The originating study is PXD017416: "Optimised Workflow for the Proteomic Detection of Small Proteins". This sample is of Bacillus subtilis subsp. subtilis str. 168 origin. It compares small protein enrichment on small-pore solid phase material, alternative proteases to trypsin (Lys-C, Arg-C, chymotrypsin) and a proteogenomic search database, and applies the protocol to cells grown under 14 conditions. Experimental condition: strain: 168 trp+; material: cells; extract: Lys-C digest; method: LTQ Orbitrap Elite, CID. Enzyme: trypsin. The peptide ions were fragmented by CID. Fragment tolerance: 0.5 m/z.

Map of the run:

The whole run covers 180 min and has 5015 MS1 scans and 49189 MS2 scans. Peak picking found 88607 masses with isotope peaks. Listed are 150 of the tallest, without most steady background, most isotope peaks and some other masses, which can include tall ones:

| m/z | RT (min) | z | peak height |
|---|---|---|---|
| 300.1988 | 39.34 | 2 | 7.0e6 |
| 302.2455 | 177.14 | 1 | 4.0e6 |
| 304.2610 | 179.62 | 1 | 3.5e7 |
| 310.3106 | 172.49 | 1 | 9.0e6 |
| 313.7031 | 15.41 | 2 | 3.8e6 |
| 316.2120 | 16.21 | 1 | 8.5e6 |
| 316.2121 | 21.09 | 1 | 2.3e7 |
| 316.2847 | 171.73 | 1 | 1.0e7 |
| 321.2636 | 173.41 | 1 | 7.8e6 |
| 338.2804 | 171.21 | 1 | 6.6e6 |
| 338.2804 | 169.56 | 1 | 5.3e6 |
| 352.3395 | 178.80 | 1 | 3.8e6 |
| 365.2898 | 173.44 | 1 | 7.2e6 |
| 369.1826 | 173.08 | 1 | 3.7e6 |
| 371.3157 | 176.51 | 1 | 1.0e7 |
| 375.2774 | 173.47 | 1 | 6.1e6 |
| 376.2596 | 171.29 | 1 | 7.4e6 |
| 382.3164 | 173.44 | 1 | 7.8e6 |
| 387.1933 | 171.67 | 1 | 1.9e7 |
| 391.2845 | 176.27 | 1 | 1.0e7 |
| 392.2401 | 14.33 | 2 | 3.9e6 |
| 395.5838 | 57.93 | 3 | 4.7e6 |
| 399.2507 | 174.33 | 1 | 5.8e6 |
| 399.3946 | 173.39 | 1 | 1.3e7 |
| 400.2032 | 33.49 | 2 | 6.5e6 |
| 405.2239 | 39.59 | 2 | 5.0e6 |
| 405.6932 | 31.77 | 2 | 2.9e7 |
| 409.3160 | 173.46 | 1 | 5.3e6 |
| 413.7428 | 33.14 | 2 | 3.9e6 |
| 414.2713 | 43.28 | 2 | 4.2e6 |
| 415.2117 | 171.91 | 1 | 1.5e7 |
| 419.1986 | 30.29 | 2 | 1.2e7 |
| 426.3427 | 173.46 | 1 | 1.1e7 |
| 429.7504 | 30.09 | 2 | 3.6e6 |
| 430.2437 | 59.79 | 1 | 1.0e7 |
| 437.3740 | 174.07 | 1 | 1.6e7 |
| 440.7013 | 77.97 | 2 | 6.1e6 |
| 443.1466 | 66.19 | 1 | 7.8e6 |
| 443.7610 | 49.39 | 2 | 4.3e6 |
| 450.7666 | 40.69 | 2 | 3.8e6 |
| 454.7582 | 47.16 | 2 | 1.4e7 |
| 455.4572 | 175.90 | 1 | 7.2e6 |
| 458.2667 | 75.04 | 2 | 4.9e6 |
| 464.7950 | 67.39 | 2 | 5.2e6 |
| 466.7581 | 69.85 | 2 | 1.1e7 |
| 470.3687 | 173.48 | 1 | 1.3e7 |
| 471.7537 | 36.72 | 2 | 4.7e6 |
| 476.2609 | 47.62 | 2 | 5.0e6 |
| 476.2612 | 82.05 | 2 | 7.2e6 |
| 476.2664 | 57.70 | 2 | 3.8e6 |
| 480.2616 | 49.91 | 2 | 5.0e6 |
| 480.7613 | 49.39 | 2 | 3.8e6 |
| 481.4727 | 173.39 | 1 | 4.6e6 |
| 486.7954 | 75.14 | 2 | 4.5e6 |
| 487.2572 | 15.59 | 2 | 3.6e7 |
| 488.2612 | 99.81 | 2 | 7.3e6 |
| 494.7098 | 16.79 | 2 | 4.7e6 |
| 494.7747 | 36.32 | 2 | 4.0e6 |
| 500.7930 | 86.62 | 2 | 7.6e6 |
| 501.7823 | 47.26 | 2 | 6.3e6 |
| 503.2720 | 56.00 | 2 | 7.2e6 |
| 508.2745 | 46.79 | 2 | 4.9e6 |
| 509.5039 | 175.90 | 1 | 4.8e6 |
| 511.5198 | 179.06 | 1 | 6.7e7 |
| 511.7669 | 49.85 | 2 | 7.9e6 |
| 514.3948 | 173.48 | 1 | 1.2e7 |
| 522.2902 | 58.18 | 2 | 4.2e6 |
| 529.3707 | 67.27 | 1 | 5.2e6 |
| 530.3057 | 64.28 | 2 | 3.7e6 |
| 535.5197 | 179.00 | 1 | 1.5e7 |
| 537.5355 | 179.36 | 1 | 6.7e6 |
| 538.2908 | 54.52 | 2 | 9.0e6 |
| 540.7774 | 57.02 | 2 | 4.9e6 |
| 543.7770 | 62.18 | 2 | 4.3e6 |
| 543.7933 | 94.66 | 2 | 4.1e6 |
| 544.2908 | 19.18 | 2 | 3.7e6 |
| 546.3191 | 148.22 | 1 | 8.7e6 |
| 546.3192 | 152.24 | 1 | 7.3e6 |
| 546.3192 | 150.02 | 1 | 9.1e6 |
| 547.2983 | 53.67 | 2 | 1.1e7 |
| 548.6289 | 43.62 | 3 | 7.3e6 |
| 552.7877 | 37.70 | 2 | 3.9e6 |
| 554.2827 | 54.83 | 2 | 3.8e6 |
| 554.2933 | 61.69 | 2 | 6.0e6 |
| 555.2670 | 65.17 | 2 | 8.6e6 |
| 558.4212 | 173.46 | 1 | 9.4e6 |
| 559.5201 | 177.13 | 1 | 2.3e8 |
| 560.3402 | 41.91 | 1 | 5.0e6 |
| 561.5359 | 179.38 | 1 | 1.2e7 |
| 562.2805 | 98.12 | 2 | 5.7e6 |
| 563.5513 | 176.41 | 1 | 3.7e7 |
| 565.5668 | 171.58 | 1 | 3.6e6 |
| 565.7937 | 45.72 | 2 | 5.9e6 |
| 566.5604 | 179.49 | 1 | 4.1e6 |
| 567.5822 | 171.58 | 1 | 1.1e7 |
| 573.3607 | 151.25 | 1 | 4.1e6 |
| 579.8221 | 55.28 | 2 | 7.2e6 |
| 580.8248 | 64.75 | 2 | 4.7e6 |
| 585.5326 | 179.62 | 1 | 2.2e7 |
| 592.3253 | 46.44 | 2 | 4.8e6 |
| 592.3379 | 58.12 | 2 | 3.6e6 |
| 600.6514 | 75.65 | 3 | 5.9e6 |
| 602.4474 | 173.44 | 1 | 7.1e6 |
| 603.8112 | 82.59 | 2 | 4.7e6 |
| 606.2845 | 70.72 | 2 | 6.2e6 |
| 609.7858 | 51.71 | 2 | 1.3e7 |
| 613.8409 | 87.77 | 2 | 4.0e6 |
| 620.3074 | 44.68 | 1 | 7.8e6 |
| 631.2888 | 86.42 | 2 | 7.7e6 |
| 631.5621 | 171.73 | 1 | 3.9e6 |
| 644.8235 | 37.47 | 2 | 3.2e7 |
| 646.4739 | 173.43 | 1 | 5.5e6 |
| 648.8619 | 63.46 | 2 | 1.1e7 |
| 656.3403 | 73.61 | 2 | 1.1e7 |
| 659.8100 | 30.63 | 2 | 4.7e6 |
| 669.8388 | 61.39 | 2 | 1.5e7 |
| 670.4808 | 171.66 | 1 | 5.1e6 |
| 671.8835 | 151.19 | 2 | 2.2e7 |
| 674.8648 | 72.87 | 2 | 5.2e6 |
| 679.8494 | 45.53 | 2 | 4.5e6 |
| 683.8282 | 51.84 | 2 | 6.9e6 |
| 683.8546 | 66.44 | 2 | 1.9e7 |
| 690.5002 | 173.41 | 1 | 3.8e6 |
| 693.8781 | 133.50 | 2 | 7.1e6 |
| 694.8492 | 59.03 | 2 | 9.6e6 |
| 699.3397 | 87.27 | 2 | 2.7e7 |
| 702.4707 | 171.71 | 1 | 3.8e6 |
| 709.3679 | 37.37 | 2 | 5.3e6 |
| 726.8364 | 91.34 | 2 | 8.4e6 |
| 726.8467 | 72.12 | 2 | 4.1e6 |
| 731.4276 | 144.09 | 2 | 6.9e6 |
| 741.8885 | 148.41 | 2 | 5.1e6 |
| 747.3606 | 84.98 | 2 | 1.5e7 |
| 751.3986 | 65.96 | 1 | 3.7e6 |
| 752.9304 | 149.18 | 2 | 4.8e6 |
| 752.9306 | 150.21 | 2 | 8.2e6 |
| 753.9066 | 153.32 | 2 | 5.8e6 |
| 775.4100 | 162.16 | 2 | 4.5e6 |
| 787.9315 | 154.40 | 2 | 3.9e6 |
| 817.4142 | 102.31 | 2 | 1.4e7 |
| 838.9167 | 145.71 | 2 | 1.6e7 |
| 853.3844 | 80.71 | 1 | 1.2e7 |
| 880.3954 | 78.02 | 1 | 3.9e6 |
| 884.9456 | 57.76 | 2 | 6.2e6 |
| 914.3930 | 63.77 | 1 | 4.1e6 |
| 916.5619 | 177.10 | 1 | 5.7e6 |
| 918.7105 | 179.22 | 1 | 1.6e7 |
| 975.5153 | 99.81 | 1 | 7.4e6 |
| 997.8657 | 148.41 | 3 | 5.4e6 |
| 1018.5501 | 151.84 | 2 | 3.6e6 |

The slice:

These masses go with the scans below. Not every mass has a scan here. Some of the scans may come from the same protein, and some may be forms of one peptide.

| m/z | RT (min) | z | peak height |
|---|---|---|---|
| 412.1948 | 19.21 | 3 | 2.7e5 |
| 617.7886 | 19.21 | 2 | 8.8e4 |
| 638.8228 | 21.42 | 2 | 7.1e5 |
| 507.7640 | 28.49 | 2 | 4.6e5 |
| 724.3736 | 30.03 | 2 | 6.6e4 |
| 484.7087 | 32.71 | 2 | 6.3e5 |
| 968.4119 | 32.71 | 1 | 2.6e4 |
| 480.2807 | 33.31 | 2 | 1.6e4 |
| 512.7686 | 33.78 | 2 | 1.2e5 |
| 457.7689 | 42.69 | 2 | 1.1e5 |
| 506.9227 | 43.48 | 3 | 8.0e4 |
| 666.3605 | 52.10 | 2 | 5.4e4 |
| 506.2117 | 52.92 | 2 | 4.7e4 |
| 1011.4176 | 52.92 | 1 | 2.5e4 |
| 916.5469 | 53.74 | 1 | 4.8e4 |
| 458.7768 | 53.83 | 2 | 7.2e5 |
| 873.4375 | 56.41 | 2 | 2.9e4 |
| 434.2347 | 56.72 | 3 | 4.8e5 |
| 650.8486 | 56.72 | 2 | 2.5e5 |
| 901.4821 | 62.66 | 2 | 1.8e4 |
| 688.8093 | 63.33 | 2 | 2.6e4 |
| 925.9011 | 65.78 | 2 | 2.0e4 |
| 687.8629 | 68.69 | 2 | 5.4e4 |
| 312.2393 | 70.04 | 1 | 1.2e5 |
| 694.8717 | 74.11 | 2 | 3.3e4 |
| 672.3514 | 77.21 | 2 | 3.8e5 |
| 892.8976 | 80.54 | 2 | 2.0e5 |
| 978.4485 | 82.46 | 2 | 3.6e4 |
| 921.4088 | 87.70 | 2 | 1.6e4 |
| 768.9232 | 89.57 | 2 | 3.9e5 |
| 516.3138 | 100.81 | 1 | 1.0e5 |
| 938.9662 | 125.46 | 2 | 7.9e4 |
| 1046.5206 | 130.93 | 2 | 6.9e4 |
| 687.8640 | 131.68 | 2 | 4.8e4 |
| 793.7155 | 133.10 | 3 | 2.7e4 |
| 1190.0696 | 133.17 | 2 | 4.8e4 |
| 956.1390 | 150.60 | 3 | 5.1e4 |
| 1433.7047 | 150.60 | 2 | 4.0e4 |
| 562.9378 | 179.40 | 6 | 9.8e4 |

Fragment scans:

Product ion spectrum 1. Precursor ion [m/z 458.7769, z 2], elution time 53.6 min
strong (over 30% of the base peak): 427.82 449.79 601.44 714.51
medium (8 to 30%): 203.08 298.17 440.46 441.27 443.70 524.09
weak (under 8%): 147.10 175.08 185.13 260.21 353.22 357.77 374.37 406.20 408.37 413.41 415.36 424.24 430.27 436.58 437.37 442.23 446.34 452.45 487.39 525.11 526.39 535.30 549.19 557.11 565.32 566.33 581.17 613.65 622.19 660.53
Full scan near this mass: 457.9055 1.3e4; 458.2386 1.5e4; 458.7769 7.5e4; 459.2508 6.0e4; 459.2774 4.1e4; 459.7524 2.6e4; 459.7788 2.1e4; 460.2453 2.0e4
Matched peaks:
m/z 147.10: y_1
m/z 175.08: a_2
m/z 185.13: b_2-H2O
m/z 203.08: b_2
m/z 260.21: y_2
m/z 298.17: b_3-H2O
m/z 357.77: y_6++
m/z 374.37: y_3
m/z 408.37: y_7++
m/z 430.27: b_4
m/z 449.79: p-H2O++
m/z 487.39: y_4
m/z 526.39: b_5-NH3
m/z 601.44: y_5
m/z 714.51: y_6
Ranking:
#1 TTLNINIK, 99%
Protein: Oligopeptide-binding protein OppA (oppA, P24141)

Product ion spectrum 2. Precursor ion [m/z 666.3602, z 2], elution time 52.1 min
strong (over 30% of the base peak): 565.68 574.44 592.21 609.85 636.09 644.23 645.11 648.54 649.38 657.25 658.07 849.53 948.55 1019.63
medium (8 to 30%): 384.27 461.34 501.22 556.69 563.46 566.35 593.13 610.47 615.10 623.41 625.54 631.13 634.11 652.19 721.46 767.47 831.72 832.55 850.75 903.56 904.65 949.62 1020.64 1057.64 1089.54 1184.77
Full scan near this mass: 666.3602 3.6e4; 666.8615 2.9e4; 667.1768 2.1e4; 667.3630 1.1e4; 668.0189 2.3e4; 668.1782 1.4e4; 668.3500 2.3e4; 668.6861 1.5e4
Matched peaks:
m/z 384.27: b_4
m/z 461.34: y_3
m/z 574.44: y_9++ or y_4-H2O
m/z 592.21: y_4
m/z 593.13: y_4 iso1
m/z 609.85: y_10++
m/z 657.25: p-H2O++
m/z 721.46: y_5
m/z 832.55: y_6-NH3
m/z 849.53: y_6
m/z 948.55: y_7
m/z 949.62: y_7 iso1
m/z 1019.63: y_8
m/z 1020.64: y_8 iso1
m/z 1057.64: b_9
Ranking:
#1 IAQAVQEMWKK, 55%
#2 LAQAVQEMWKK, 40%
Mass alone cannot separate the I and L versions.
Protein: Oligopeptide-binding protein OppA (oppA, P24141)

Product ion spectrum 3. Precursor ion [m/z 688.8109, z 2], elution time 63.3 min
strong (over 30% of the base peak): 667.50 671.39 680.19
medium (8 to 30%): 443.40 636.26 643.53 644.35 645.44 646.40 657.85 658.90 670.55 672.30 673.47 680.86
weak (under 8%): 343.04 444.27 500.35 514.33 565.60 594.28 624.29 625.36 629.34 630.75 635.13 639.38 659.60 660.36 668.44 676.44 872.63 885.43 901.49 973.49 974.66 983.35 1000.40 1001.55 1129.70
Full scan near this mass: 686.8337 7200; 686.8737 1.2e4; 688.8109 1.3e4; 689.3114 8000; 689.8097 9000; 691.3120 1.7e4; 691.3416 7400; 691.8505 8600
Matched peaks:
m/z 443.40: y_7++
m/z 514.33: y_4
m/z 565.60: y_9++
m/z 643.53: y_5
m/z 680.19: p-H2O++
m/z 885.43: y_7
m/z 1000.40: y_8
m/z 1129.70: y_9
Ranking:
#1 [Carbamyl]-GFEDNKEGYFK, 65%
Protein: Oligopeptide-binding protein OppA (oppA, P24141), if the peptide is right

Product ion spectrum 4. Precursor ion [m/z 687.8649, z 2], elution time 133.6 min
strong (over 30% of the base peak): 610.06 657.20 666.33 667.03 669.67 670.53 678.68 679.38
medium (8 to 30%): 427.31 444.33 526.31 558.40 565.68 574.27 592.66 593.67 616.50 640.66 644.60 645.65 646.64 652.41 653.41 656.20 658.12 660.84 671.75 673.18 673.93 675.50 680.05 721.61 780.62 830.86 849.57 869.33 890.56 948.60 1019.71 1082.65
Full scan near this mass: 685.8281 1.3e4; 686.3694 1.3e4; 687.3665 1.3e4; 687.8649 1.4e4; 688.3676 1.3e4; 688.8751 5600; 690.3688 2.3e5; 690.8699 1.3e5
Matched peaks:
m/z 427.31: b_4
m/z 444.33: y_3-NH3
m/z 526.31: b_5
m/z 574.27: y_4-H2O or y_9++
m/z 592.66: y_4
m/z 610.06: y_10++
m/z 678.68: p-H2O++
m/z 721.61: y_5
m/z 849.57: y_6
m/z 948.60: y_7
m/z 1019.71: y_8
m/z 1082.65: b_9-H2O
Ranking:
#1 [Carbamyl]-IAQAVQEMWKK, 55%
#2 [Carbamyl]-LAQAVQEMWKK, 30%
Mass alone cannot separate the I and L versions.
Protein: Oligopeptide-binding protein OppA (oppA, P24141)

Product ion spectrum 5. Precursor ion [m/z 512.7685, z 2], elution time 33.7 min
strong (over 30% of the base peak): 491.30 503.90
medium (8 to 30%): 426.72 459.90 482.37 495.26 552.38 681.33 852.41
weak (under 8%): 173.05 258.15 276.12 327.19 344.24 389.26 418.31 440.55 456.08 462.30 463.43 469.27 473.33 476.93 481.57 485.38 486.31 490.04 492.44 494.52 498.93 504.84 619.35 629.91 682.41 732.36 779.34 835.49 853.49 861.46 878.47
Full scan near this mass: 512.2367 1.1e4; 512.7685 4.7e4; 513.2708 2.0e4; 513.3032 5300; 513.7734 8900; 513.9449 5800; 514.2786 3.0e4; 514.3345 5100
Matched peaks:
m/z 173.05: b_2
m/z 258.15: y_2-H2O
m/z 276.12: y_2
m/z 327.19: b_3-NH3
m/z 344.24: b_3
m/z 389.26: y_3
m/z 426.72: y_6++
m/z 462.30: y_7++
m/z 473.33: b_4
m/z 503.90: p-H2O++
m/z 552.38: y_4
m/z 619.35: b_5-NH3
m/z 681.33: y_5
m/z 682.41: y_5 iso1
m/z 732.36: b_6-NH3
m/z 835.49: y_6-NH3
m/z 852.41: y_6
m/z 853.49: y_6 iso1
m/z 861.46: b_7-NH3
m/z 878.47: b_7
Ranking:
#1 TAK[Carbamyl]EYLEK, 90%
Protein: Oligopeptide-binding protein OppA (oppA, P24141)

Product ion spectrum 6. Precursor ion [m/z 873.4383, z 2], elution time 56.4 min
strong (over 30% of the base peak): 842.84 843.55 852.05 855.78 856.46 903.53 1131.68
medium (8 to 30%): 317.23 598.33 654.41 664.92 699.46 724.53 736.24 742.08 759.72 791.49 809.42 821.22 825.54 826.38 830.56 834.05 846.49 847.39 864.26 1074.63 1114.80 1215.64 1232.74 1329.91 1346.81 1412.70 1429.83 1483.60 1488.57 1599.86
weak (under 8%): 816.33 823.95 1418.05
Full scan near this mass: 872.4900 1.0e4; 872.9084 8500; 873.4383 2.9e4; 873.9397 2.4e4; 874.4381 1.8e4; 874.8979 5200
Matched peaks:
m/z 317.23: y_3
m/z 598.33: b_7-NH3
m/z 654.41: b_8-H2O
m/z 664.92: y_13-H2O++
m/z 809.42: y_16++
m/z 825.54: b_9-H2O
m/z 826.38: b_9-NH3
m/z 843.55: b_9
m/z 846.49: y_8
m/z 864.26: p-H2O++
m/z 903.53: y_9
m/z 1074.63: y_10
m/z 1131.68: y_11
m/z 1215.64: b_13
m/z 1232.74: y_12
m/z 1346.81: y_13
m/z 1412.70: b_15-NH3
m/z 1418.05: y_14
m/z 1429.83: b_15
m/z 1599.86: b_17
Ranking:
#1 GAEAANTGK[Carbamyl]GSLDDVAVK, 90%
Protein: Oligopeptide-binding protein OppA (oppA, P24141)

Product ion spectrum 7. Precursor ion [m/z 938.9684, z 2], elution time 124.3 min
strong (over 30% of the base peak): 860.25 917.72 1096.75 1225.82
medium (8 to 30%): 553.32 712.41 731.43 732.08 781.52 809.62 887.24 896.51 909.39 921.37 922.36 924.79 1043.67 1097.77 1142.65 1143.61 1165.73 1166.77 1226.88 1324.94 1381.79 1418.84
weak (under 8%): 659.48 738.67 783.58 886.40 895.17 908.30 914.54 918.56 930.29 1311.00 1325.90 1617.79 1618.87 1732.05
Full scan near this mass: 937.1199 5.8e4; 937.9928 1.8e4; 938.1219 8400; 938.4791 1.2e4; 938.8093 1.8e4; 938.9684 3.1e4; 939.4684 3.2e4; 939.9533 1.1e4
Matched peaks: -
Ranking: unidentified

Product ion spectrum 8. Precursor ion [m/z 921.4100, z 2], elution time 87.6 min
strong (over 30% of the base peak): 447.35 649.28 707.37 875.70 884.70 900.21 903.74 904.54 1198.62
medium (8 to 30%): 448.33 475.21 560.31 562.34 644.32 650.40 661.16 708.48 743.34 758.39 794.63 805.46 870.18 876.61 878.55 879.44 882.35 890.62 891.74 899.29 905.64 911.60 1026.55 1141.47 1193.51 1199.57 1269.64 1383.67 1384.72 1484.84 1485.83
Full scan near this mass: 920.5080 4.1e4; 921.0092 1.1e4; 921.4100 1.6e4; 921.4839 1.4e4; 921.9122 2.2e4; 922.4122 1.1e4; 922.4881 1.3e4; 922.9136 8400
Matched peaks:
m/z 447.35: y_8-H2O++
m/z 448.33: y_4
m/z 562.34: y_5
m/z 644.32: b_5
m/z 649.28: y_6
m/z 650.40: y_6 iso1
m/z 911.60: y_8
m/z 1026.55: y_9
m/z 1141.47: y_10
m/z 1193.51: b_10
m/z 1198.62: y_11
m/z 1199.57: y_11 iso1
m/z 1269.64: y_12
m/z 1383.67: y_13
m/z 1384.72: y_13 iso1
m/z 1484.84: y_14
m/z 1485.83: y_14 iso1
Ranking:
#1 [Carbamidomethyl]-WNTNAGDDYVSNGPFK, 70%
Protein: Oligopeptide-binding protein OppA (oppA, P24141), if the peptide is right

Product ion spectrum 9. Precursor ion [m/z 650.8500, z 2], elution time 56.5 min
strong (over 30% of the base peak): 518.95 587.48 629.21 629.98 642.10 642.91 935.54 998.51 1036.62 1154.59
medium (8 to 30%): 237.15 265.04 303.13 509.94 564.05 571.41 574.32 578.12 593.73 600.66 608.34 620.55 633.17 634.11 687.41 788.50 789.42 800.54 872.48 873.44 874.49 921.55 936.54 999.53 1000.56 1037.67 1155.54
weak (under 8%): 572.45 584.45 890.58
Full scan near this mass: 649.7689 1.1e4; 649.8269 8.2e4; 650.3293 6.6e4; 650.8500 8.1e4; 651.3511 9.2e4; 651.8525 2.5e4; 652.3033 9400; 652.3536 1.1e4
Matched peaks:
m/z 237.15: a_2
m/z 265.04: b_2
m/z 303.13: y_3
m/z 509.94: y_9-H2O++
m/z 518.95: y_9++
m/z 574.32: y_5
m/z 600.66: y_10++
m/z 642.10: p-H2O++
m/z 687.41: y_6
m/z 788.50: y_7
m/z 789.42: y_7 iso1
m/z 935.54: y_8
m/z 936.54: y_8 iso1
m/z 998.51: b_8
m/z 999.53: b_8 iso1
m/z 1036.62: y_9
m/z 1037.67: y_9 iso1
m/z 1154.59: b_10
m/z 1155.54: b_10 iso1
Ranking:
#1 TYTFTIRDGVK, 99%
Protein: Oligopeptide-binding protein OppA (oppA, P24141)

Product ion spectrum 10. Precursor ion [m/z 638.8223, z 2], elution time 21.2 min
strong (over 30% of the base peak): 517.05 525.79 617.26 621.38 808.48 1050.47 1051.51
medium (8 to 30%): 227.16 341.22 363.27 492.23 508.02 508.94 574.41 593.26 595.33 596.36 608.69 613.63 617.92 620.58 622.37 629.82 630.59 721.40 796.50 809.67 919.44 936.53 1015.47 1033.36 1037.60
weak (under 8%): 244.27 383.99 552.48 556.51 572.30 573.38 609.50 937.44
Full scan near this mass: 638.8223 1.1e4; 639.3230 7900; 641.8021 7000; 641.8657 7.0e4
Matched peaks:
m/z 227.16: b_2
m/z 244.27: y_2-H2O
m/z 341.22: b_3
m/z 363.27: y_3
m/z 492.23: y_4
m/z 517.05: y_9-H2O++
m/z 525.79: y_9++
m/z 556.51: b_5
m/z 593.26: y_5
m/z 629.82: p-H2O++
m/z 721.40: y_6
m/z 808.48: y_7
m/z 809.67: y_7 iso1
m/z 919.44: y_8-NH3
m/z 936.53: y_8
m/z 937.44: y_8 iso1
m/z 1015.47: b_9
m/z 1050.47: y_9
m/z 1051.51: y_9 iso1
Ranking:
#1 LLNQSQTETDK, 99%
Protein: Oligopeptide-binding protein OppA (oppA, P24141)

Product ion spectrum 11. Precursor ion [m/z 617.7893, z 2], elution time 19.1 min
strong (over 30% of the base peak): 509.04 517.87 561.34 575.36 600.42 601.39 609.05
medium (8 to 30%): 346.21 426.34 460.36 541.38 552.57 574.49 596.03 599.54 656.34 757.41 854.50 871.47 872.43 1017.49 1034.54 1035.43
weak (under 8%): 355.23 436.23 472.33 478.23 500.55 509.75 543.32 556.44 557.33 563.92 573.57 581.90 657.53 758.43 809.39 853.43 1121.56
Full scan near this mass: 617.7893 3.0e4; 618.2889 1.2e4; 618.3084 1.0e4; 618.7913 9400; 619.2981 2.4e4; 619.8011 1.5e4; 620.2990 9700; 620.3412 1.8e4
Matched peaks:
m/z 346.21: b_3-H2O
m/z 355.23: y_3
m/z 426.34: y_4
m/z 436.23: y_8++
m/z 460.36: b_4-H2O
m/z 478.23: b_4
m/z 509.04: y_9-H2O++ or b_9++
m/z 517.87: y_9++
m/z 541.38: y_5
m/z 561.34: y_10++ or b_5-H2O
m/z 609.05: p-H2O++
m/z 656.34: y_6
m/z 657.53: y_6 iso1
m/z 757.41: y_7
m/z 758.43: y_7 iso1
m/z 809.39: b_7
m/z 853.43: y_8-H2O
m/z 854.50: y_8-NH3
m/z 871.47: y_8
m/z 872.43: y_8 iso1
m/z 1017.49: b_9
m/z 1034.54: y_9
m/z 1035.43: y_9 iso1
m/z 1121.56: y_10
Ranking:
#1 LSYNTDDAHAK, 99%
Protein: Oligopeptide-binding protein OppA (oppA, P24141)

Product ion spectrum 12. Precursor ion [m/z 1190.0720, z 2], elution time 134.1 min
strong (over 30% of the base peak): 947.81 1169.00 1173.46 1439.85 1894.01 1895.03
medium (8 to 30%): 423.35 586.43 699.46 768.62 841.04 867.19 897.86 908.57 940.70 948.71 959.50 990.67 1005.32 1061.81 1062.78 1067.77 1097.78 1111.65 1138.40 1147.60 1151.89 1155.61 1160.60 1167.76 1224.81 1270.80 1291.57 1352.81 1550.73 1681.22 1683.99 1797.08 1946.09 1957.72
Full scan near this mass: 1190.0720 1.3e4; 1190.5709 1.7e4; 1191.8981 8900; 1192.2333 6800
Matched peaks:
m/z 423.35: y_3
m/z 586.43: y_4
m/z 699.46: y_5
m/z 940.70: b_8
m/z 947.81: y_15++
m/z 990.67: y_7
m/z 1005.32: y_16++
m/z 1061.81: y_8 or y_17++
m/z 1155.61: b_10
m/z 1224.81: y_9
m/z 1352.81: y_10
m/z 1439.85: y_11
m/z 1797.08: y_14
m/z 1894.01: y_15
Ranking:
#1 WALDPNNESQYAYQLYYIK, 99%
Protein: Oligopeptide-binding protein OppA (oppA, P24141)

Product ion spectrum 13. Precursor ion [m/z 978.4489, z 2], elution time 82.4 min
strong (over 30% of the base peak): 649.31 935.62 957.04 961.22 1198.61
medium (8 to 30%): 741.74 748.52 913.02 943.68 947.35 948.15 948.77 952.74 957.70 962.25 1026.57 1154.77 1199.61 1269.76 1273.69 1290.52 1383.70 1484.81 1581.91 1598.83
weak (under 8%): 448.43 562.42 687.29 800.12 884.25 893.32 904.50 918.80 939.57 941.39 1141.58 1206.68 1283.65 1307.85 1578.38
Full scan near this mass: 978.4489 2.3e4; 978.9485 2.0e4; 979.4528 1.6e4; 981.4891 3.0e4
Matched peaks:
m/z 448.43: y_4
m/z 562.42: y_5
m/z 649.31: y_6
m/z 687.29: b_5
m/z 748.52: y_7
m/z 800.12: y_15++
m/z 1026.57: y_9
m/z 1141.58: y_10
m/z 1198.61: y_11
m/z 1199.61: y_11 iso1
m/z 1269.76: y_12
m/z 1307.85: b_11
m/z 1383.70: y_13
m/z 1484.81: y_14
m/z 1598.83: y_15
Ranking:
#1 [Carbamyl]-KWNTNAGDDYVSNGPFK, 65%
#2 K[Carbamyl]WNTNAGDDYVSNGPFK, 25%
These differ only in where the modification sits.
Protein: Oligopeptide-binding protein OppA (oppA, P24141)

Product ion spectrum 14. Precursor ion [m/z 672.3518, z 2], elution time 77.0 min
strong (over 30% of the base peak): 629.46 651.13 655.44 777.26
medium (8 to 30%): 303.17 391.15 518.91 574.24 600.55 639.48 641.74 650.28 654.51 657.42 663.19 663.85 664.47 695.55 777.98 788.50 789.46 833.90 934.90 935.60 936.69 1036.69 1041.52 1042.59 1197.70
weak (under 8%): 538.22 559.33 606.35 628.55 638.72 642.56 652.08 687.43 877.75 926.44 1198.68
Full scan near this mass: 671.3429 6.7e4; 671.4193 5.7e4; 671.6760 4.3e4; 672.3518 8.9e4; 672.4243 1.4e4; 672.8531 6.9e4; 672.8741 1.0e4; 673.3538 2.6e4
Against scan 9, this peptide measures about 43.00 Da heavier. The peaks in common include scan 9's y_3, y_5, y_6, y_7, y_8, y_9, y_9++ and y_10++. Shifted by that mass: scan 9's b_8 to 1041.52, b_10 to 1197.70.
Matched peaks:
m/z 303.17: y_3
m/z 391.15: b_3-H2O
m/z 518.91: y_9++
m/z 538.22: b_4-H2O
m/z 574.24: y_5
m/z 600.55: y_10++
m/z 657.42: b_5
m/z 663.19: p-H2O++
m/z 687.43: y_6
m/z 788.50: y_7
m/z 789.46: y_7 iso1
m/z 926.44: b_7
m/z 935.60: y_8
m/z 936.69: y_8 iso1
m/z 1036.69: y_9
m/z 1041.52: b_8
m/z 1042.59: b_8 iso1
m/z 1197.70: b_10
m/z 1198.68: b_10 iso1
Ranking:
#1 [Carbamyl]-TYTFTIRDGVK, 85%
Protein: Oligopeptide-binding protein OppA (oppA, P24141)

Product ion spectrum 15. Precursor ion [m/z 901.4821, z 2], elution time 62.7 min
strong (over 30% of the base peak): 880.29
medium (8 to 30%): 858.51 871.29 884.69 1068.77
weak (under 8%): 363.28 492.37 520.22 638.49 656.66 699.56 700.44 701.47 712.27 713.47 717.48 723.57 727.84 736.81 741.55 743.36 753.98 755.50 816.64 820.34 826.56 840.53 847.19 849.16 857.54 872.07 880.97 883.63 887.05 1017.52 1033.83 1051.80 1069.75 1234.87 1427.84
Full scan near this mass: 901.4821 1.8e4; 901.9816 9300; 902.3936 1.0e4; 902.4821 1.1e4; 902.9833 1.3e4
Matched peaks:
m/z 717.48: b_6-NH3
m/z 743.36: y_6
m/z 840.53: y_7-H2O
m/z 858.51: y_7
m/z 1068.77: y_9
m/z 1069.75: y_9 iso1
Ranking:
#1 [Carbamyl]-FNTEAKPLDNVNIRK, 25%
#2 FNTEAK[Carbamyl]PLDNVNIRK, 10%
These differ only in where the modification sits.
Protein: Oligopeptide-binding protein OppA (oppA, P24141), if the peptide is right

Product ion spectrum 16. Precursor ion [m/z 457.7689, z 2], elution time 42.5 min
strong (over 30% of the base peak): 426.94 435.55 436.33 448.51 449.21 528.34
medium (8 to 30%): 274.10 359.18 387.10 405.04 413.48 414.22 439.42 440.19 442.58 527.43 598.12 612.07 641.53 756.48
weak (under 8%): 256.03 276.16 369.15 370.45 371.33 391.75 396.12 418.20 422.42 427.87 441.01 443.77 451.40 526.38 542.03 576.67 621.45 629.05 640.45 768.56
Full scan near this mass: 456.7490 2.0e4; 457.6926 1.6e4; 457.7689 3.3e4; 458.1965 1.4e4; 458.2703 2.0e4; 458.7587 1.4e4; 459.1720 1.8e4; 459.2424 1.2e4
Matched peaks:
m/z 256.03: b_3-H2O
m/z 274.10: b_3
m/z 359.18: a_4
m/z 369.15: b_4-H2O
m/z 387.10: b_4
m/z 414.22: y_3-NH3
m/z 422.42: y_7++
m/z 448.51: p-H2O++
m/z 528.34: y_4
m/z 641.53: y_5
m/z 756.48: y_6
m/z 768.56: b_7
Ranking:
#1 ASDLPK[Carbamyl]IK, 85%
Protein: Oligopeptide-binding protein OppA (oppA, P24141)

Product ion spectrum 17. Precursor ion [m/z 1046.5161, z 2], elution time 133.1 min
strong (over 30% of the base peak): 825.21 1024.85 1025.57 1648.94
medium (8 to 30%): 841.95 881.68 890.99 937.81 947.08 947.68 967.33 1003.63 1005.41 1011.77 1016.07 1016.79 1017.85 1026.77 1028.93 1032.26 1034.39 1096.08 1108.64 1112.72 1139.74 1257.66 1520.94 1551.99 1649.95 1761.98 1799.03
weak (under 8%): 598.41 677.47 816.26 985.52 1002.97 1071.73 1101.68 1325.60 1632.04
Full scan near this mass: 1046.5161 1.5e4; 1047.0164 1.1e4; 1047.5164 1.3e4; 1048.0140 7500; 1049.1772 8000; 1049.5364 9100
Matched peaks:
m/z 598.41: b_6
m/z 816.26: y_14-H2O++
m/z 825.21: y_14++
m/z 881.68: y_15-H2O++
m/z 947.08: y_16++
m/z 1108.64: y_8
m/z 1551.99: y_13
m/z 1632.04: y_14-NH3
m/z 1648.94: y_14
m/z 1649.95: y_14 iso1
m/z 1761.98: y_15-H2O
m/z 1799.03: b_16
Ranking:
#1 [Carbamyl]-GVIMPGTGEVYFRNAYFK, 35%
Protein: Oligopeptide-binding protein OppA (oppA, P24141), if the peptide is right

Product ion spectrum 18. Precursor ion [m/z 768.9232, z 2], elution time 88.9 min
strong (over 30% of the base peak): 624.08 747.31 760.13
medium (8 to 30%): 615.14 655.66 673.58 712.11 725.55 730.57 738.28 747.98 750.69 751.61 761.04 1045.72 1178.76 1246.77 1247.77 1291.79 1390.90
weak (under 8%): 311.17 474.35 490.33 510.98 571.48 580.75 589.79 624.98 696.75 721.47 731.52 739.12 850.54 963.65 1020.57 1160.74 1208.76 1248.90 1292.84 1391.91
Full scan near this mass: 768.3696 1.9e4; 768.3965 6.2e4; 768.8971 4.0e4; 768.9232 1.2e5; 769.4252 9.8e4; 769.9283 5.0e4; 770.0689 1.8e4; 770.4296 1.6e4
Matched peaks:
m/z 311.17: b_3-H2O
m/z 474.35: b_4-H2O
m/z 655.66: y_11++
m/z 712.11: y_12++
m/z 730.57: y_6
m/z 731.52: y_6 iso1
m/z 760.13: p-H2O++
m/z 963.65: b_8
m/z 1045.72: y_9
m/z 1160.74: b_10-H2O
m/z 1178.76: b_10
m/z 1208.76: y_10
m/z 1291.79: b_11
m/z 1390.90: b_12
m/z 1391.91: b_12 iso1
Ranking:
#1 [Carbamyl]-ALTYSLDRQSIVK, 85%
Protein: Oligopeptide-binding protein OppA (oppA, P24141)

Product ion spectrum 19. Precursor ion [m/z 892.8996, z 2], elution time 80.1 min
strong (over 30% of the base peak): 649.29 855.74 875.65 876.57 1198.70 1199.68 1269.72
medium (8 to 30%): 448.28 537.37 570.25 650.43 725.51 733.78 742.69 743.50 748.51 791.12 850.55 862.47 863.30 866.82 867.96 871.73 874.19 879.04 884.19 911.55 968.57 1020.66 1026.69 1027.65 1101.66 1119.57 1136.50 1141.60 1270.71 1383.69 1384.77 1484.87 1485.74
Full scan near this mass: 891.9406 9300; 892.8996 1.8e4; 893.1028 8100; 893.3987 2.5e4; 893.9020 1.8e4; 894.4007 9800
Matched peaks:
m/z 448.28: y_4
m/z 570.25: b_5-NH3
m/z 649.29: y_6
m/z 650.43: y_6 iso1
m/z 748.51: y_7
m/z 791.12: y_15-H2O++
m/z 874.19: b_8
m/z 884.19: p-H2O++
m/z 911.55: y_8
m/z 1026.69: y_9
m/z 1027.65: y_9 iso1
m/z 1119.57: b_10-NH3
m/z 1136.50: b_10
m/z 1141.60: y_10
m/z 1198.70: y_11
m/z 1199.68: y_11 iso1
m/z 1269.72: y_12
m/z 1270.71: y_12 iso1
m/z 1383.69: y_13
m/z 1384.77: y_13 iso1
m/z 1484.87: y_14
m/z 1485.74: y_14 iso1
Ranking:
#1 WNTNAGDDYVSNGPFK, 99%
Protein: Oligopeptide-binding protein OppA (oppA, P24141)

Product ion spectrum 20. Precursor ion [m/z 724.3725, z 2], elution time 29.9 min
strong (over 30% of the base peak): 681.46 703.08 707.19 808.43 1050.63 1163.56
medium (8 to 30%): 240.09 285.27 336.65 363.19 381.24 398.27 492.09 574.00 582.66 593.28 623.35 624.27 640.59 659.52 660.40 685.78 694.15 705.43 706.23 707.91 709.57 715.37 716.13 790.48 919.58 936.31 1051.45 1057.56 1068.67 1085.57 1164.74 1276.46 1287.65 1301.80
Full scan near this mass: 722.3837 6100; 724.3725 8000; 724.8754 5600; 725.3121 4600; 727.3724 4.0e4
Matched peaks:
m/z 285.27: b_2
m/z 363.19: y_3
m/z 381.24: b_3-NH3
m/z 398.27: b_3
m/z 593.28: y_5
m/z 623.35: b_5-NH3
m/z 624.27: b_5-NH3 iso1
m/z 715.37: p-H2O++
m/z 790.48: y_7-H2O
m/z 808.43: y_7
m/z 1050.63: y_9
m/z 1051.45: y_9 iso1
m/z 1057.56: a_9
m/z 1085.57: b_9
m/z 1163.56: y_10
m/z 1164.74: y_10 iso1
m/z 1301.80: b_11
Ranking:
#1 [Carbamyl]-KLLNQSQTETDK, 50%
#2 K[Carbamyl]LLNQSQTETDK, 40%
These differ only in where the modification sits.
Protein: Oligopeptide-binding protein OppA (oppA, P24141)

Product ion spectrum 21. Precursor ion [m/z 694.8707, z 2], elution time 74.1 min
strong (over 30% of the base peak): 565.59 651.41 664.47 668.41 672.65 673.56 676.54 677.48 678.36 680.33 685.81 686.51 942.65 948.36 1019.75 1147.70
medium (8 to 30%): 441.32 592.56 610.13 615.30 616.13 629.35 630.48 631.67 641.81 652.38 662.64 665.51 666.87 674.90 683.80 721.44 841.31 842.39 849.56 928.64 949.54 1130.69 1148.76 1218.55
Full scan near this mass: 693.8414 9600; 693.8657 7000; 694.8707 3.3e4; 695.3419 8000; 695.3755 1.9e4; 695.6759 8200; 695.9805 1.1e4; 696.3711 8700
Matched peaks:
m/z 441.32: b_4
m/z 592.56: y_4
m/z 610.13: y_10++
m/z 668.41: b_6
m/z 685.81: p-H2O++
m/z 721.44: y_5
m/z 849.56: y_6
m/z 928.64: b_8
m/z 948.36: y_7
m/z 949.54: y_7 iso1
m/z 1019.75: y_8
m/z 1130.69: y_9-NH3
m/z 1147.70: y_9
m/z 1148.76: y_9 iso1
m/z 1218.55: y_10
Ranking:
#1 [Carbamidomethyl]-IAQAVQEMWKK, 50%
#2 [Carbamidomethyl]-LAQAVQEMWKK, 30%
Mass alone cannot separate the I and L versions.
Protein: Oligopeptide-binding protein OppA (oppA, P24141), if the peptide is right

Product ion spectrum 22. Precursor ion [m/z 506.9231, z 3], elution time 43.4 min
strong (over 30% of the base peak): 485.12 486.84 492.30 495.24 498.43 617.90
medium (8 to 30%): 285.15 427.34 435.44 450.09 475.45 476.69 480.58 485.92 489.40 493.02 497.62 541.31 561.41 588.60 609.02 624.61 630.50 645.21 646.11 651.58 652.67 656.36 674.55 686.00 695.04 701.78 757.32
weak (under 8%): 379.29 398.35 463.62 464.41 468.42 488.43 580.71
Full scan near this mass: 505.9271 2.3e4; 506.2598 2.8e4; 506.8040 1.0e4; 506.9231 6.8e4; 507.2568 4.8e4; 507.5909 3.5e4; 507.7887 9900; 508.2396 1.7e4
Against scan 11, the neutral mass is about 284.18 Da heavier. The peaks in common include that scan's y_5, y_6 and y_7.
Matched peaks:
m/z 285.15: b_2
m/z 379.29: y_7++
m/z 398.35: b_3
m/z 468.42: b_4-NH3
m/z 485.12: b_4
m/z 541.31: y_5
m/z 561.41: y_10++
m/z 617.90: y_11++
m/z 651.58: b_11++
m/z 656.36: y_6
m/z 757.32: y_7
Ranking:
#1 [Carbamyl]-IKLSYNTDDAHAK, 75%
#2 IK[Carbamyl]LSYNTDDAHAK, 15%
These differ only in where the modification sits.
Protein: Oligopeptide-binding protein OppA (oppA, P24141)

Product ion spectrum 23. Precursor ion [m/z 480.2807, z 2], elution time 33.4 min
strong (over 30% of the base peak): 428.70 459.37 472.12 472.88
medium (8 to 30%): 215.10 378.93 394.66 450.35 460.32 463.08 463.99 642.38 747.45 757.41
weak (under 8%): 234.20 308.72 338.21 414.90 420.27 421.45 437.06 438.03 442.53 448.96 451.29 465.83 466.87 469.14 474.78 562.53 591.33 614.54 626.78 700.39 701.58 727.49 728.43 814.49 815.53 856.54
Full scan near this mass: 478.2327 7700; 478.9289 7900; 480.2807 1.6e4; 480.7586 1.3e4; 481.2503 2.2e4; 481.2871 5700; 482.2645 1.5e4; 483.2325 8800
Matched peaks: -
Ranking: no reliable match

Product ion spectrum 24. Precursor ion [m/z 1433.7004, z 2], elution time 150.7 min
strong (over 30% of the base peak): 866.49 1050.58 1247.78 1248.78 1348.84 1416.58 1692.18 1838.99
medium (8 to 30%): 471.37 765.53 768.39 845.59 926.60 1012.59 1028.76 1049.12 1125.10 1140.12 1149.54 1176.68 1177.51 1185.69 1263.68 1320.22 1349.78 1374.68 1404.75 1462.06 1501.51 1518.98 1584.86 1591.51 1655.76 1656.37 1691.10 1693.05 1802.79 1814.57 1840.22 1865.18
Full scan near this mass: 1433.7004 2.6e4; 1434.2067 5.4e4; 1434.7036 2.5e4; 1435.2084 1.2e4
Matched peaks:
m/z 471.37: y_4
m/z 765.53: y_6
m/z 768.39: b_7
m/z 866.49: y_7
m/z 1012.59: y_8-NH3
m/z 1028.76: b_9
m/z 1140.12: y_19-H2O++
m/z 1149.54: y_19++
m/z 1176.68: y_9
m/z 1177.51: y_9 iso1
m/z 1247.78: y_10
m/z 1248.78: a_11
m/z 1348.84: y_11
m/z 1349.78: y_11 iso1
m/z 1462.06: y_12
m/z 1518.98: b_13
m/z 1691.10: b_15
m/z 1692.18: y_14
m/z 1693.05: y_14 iso1
m/z 1838.99: y_15
Ranking:
#1 VELNNPTPYFTELTAFYTYMPINK, 90%
Protein: a variant or close relative of Oligopeptide-binding protein OppA (oppA, P24141)

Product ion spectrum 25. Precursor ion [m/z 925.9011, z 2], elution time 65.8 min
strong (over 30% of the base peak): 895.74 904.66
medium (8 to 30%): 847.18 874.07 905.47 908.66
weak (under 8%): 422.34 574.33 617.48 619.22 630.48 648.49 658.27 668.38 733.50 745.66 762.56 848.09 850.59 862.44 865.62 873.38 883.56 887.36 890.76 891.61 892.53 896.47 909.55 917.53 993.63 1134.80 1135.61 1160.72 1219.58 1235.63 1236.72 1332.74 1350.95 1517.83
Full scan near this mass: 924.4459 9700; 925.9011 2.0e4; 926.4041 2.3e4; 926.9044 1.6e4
Matched peaks:
m/z 422.34: y_3
m/z 630.48: y_5-H2O
m/z 648.49: y_5
m/z 762.56: y_6
m/z 847.18: y_15++
m/z 891.61: y_7
m/z 892.53: y_7 iso1
m/z 1235.63: y_10
m/z 1236.72: y_10 iso1
m/z 1332.74: y_11-H2O
Ranking:
#1 [Carbamyl]-DGGNNDTGWENPEFKK, 85%
Protein: Oligopeptide-binding protein OppA (oppA, P24141) (or a close relative)

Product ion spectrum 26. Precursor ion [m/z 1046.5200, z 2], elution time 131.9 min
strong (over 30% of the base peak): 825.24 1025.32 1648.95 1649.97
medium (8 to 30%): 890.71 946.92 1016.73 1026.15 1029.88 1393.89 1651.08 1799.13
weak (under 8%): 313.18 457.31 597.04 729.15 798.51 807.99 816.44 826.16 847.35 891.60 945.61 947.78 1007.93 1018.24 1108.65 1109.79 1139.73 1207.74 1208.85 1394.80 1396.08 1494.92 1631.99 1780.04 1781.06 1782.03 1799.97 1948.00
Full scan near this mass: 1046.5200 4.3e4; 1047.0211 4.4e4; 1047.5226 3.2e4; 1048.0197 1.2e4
Matched peaks:
m/z 313.18: b_3
m/z 457.31: y_3
m/z 798.51: y_6
m/z 825.24: y_14++
m/z 890.71: y_15++
m/z 945.61: y_7
m/z 946.92: y_16++
m/z 1108.65: y_8
m/z 1109.79: y_8 iso1
m/z 1207.74: y_9
m/z 1208.85: y_9 iso1
m/z 1393.89: y_11
m/z 1394.80: y_11 iso1
m/z 1494.92: y_12
m/z 1631.99: y_14-NH3
m/z 1648.95: y_14
m/z 1649.97: y_14 iso1
m/z 1780.04: y_15
m/z 1781.06: b_16-H2O
m/z 1799.13: b_16
m/z 1799.97: b_16 iso1
Ranking:
#1 [Carbamyl]-GVIMPGTGEVYFRNAYFK, 85%
Protein: Oligopeptide-binding protein OppA (oppA, P24141)

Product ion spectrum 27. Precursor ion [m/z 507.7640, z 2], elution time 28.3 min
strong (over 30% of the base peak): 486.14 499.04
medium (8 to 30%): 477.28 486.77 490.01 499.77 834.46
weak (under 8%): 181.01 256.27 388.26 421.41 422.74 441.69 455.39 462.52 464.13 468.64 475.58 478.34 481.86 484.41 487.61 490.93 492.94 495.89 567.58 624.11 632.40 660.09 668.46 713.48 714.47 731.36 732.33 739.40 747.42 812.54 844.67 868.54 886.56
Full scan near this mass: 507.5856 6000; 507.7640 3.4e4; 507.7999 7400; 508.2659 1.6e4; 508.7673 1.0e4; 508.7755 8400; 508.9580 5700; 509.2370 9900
Matched peaks:
m/z 181.01: b_1
m/z 499.04: p-H2O++
m/z 739.40: b_7
m/z 747.42: y_7
m/z 834.46: y_8
m/z 868.54: b_8
Ranking:
#1 [Carbamyl]-HSGSITLEK, 90%
Protein: Oligopeptide-binding protein OppA (oppA, P24141)

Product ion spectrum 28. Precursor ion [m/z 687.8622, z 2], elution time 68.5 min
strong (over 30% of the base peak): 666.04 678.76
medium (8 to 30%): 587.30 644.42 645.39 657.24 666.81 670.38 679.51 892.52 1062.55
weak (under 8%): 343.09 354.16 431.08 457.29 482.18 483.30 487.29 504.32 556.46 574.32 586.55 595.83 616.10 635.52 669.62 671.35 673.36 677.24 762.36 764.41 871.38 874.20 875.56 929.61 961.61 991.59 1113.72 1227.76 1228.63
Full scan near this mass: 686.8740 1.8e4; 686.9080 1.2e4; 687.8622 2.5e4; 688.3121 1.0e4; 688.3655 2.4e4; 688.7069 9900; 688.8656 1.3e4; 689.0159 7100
Matched peaks:
m/z 483.30: b_5
m/z 504.32: y_3
m/z 587.30: y_9-H2O++ or y_9-NH3++
m/z 595.83: y_9++
m/z 678.76: p-H2O++
m/z 764.41: y_5
m/z 871.38: b_8
m/z 892.52: y_6
m/z 991.59: y_7
m/z 1062.55: y_8
m/z 1228.63: b_10
Ranking:
#1 IAQAVQEMWK[Carbamyl]K, 55%
#2 LAQAVQEMWK[Carbamyl]K, 30%
Mass alone cannot separate the I and L versions.
Protein: Oligopeptide-binding protein OppA (oppA, P24141)

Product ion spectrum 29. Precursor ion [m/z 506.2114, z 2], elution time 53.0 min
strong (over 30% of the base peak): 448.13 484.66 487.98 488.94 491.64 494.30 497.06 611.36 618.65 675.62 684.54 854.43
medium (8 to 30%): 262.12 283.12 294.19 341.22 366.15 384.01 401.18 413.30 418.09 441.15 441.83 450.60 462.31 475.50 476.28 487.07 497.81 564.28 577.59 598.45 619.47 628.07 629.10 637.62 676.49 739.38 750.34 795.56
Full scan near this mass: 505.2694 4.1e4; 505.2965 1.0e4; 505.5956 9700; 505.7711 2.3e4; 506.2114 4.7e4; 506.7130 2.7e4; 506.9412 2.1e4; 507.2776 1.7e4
Matched peaks:
m/z 262.12: y_2
m/z 401.18: b_3
m/z 448.13: y_3
m/z 497.06: p-H2O++
m/z 564.28: b_4
m/z 611.36: y_4
m/z 739.38: y_5
m/z 750.34: b_5
m/z 854.43: y_6
Ranking:
#1 [Carbamyl]-NDQYWDK, 85%
Protein: Oligopeptide-binding protein OppA (oppA, P24141)

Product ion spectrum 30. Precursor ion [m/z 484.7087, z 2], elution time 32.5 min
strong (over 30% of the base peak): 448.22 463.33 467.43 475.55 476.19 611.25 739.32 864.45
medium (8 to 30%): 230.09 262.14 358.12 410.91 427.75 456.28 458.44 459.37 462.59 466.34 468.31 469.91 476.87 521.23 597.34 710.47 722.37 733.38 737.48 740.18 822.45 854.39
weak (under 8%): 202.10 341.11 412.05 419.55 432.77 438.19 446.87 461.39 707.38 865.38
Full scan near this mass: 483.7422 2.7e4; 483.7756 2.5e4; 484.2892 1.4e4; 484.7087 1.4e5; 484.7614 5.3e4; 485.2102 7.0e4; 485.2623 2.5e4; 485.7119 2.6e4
Relative to scan 29, the neutral mass is about 43.01 Da lighter. The peaks in common include scan 29's y_2, y_3, y_4, y_5 and y_6. Moved by the same mass: scan 29's b_3 to 358.12, b_4 to 521.23, b_5 to 707.38.
Matched peaks:
m/z 202.10: a_2
m/z 230.09: b_2
m/z 262.14: y_2
m/z 341.11: b_3-NH3
m/z 358.12: b_3
m/z 427.75: y_6++
m/z 448.22: y_3
m/z 476.19: p-H2O++
m/z 521.23: b_4
m/z 611.25: y_4
m/z 707.38: b_5
m/z 722.37: y_5-NH3
m/z 739.32: y_5
m/z 740.18: y_5 iso1
m/z 822.45: b_6
m/z 854.39: y_6
Ranking:
#1 NDQYWDK, 99%
Protein: Oligopeptide-binding protein OppA (oppA, P24141)

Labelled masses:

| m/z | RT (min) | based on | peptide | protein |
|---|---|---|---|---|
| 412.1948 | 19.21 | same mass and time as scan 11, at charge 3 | LSYNTDDAHAK | oppA |
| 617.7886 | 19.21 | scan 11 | LSYNTDDAHAK | oppA |
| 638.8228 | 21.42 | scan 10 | LLNQSQTETDK | oppA |
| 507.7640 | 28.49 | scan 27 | [Carbamyl]-HSGSITLEK | oppA |
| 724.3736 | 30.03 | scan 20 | [Carbamyl]-KLLNQSQTETDK (site uncertain) | oppA |
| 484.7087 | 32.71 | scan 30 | NDQYWDK | oppA |
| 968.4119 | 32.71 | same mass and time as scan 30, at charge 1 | NDQYWDK | oppA |
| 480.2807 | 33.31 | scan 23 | unassigned | - |
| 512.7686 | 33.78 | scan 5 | TAK[Carbamyl]EYLEK | oppA |
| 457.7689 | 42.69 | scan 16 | ASDLPK[Carbamyl]IK | oppA |
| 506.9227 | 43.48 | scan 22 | [Carbamyl]-IKLSYNTDDAHAK (site uncertain) | oppA |
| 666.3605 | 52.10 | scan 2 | IAQAVQEMWKK (I or L uncertain) | oppA |
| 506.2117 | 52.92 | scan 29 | [Carbamyl]-NDQYWDK | oppA |
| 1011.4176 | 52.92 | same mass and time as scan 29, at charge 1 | [Carbamyl]-NDQYWDK | oppA |
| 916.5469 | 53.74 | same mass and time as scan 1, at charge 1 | TTLNINIK | oppA |
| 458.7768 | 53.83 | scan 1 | TTLNINIK | oppA |
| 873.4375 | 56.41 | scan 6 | GAEAANTGK[Carbamyl]GSLDDVAVK | oppA |
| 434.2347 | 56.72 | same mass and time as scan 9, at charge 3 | TYTFTIRDGVK | oppA |
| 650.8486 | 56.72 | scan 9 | TYTFTIRDGVK | oppA |
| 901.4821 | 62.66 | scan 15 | [Carbamyl]-FNTEAKPLDNVNIRK (only a guess) | oppA, if the peptide is right |
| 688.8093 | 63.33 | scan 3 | [Carbamyl]-GFEDNKEGYFK (uncertain) | oppA, if the peptide is right |
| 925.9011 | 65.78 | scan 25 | [Carbamyl]-DGGNNDTGWENPEFKK | oppA (or a close relative) |
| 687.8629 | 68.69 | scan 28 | IAQAVQEMWK[Carbamyl]K (I or L uncertain) | oppA |
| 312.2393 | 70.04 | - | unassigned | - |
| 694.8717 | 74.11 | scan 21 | [Carbamidomethyl]-IAQAVQEMWKK (uncertain) | oppA, if the peptide is right |
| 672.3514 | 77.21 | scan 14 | [Carbamyl]-TYTFTIRDGVK | oppA |
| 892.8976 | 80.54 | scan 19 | WNTNAGDDYVSNGPFK | oppA |
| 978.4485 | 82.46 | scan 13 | [Carbamyl]-KWNTNAGDDYVSNGPFK (site uncertain) | oppA |
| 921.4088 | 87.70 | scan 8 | [Carbamidomethyl]-WNTNAGDDYVSNGPFK (uncertain) | oppA, if the peptide is right |
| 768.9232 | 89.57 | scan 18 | [Carbamyl]-ALTYSLDRQSIVK | oppA |
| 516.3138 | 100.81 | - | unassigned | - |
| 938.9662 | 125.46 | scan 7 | unassigned | - |
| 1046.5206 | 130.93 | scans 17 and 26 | [Carbamyl]-GVIMPGTGEVYFRNAYFK | oppA |
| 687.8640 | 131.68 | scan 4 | [Carbamyl]-IAQAVQEMWKK (I or L uncertain) | oppA |
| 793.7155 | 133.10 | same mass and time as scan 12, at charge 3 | WALDPNNESQYAYQLYYIK | oppA |
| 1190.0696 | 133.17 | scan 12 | WALDPNNESQYAYQLYYIK | oppA |
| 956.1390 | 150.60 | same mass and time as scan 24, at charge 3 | VELNNPTPYFTELTAFYTYMPINK | a variant or close relative of oppA |
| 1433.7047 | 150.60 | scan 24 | VELNNPTPYFTELTAFYTYMPINK | a variant or close relative of oppA |
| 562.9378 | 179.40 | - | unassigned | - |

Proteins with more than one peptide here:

- Scans 1, 2, 4, 5, 6, 9, 10, 11, 12, 13, 14, 16, 18, 19, 20, 22, 24, 25, 26, 27, 28, 29 and 30: 19 peptides of Oligopeptide-binding protein OppA (oppA, P24141) or of its close relatives. Scans 3, 8, 15, 17 and 21 may belong here too.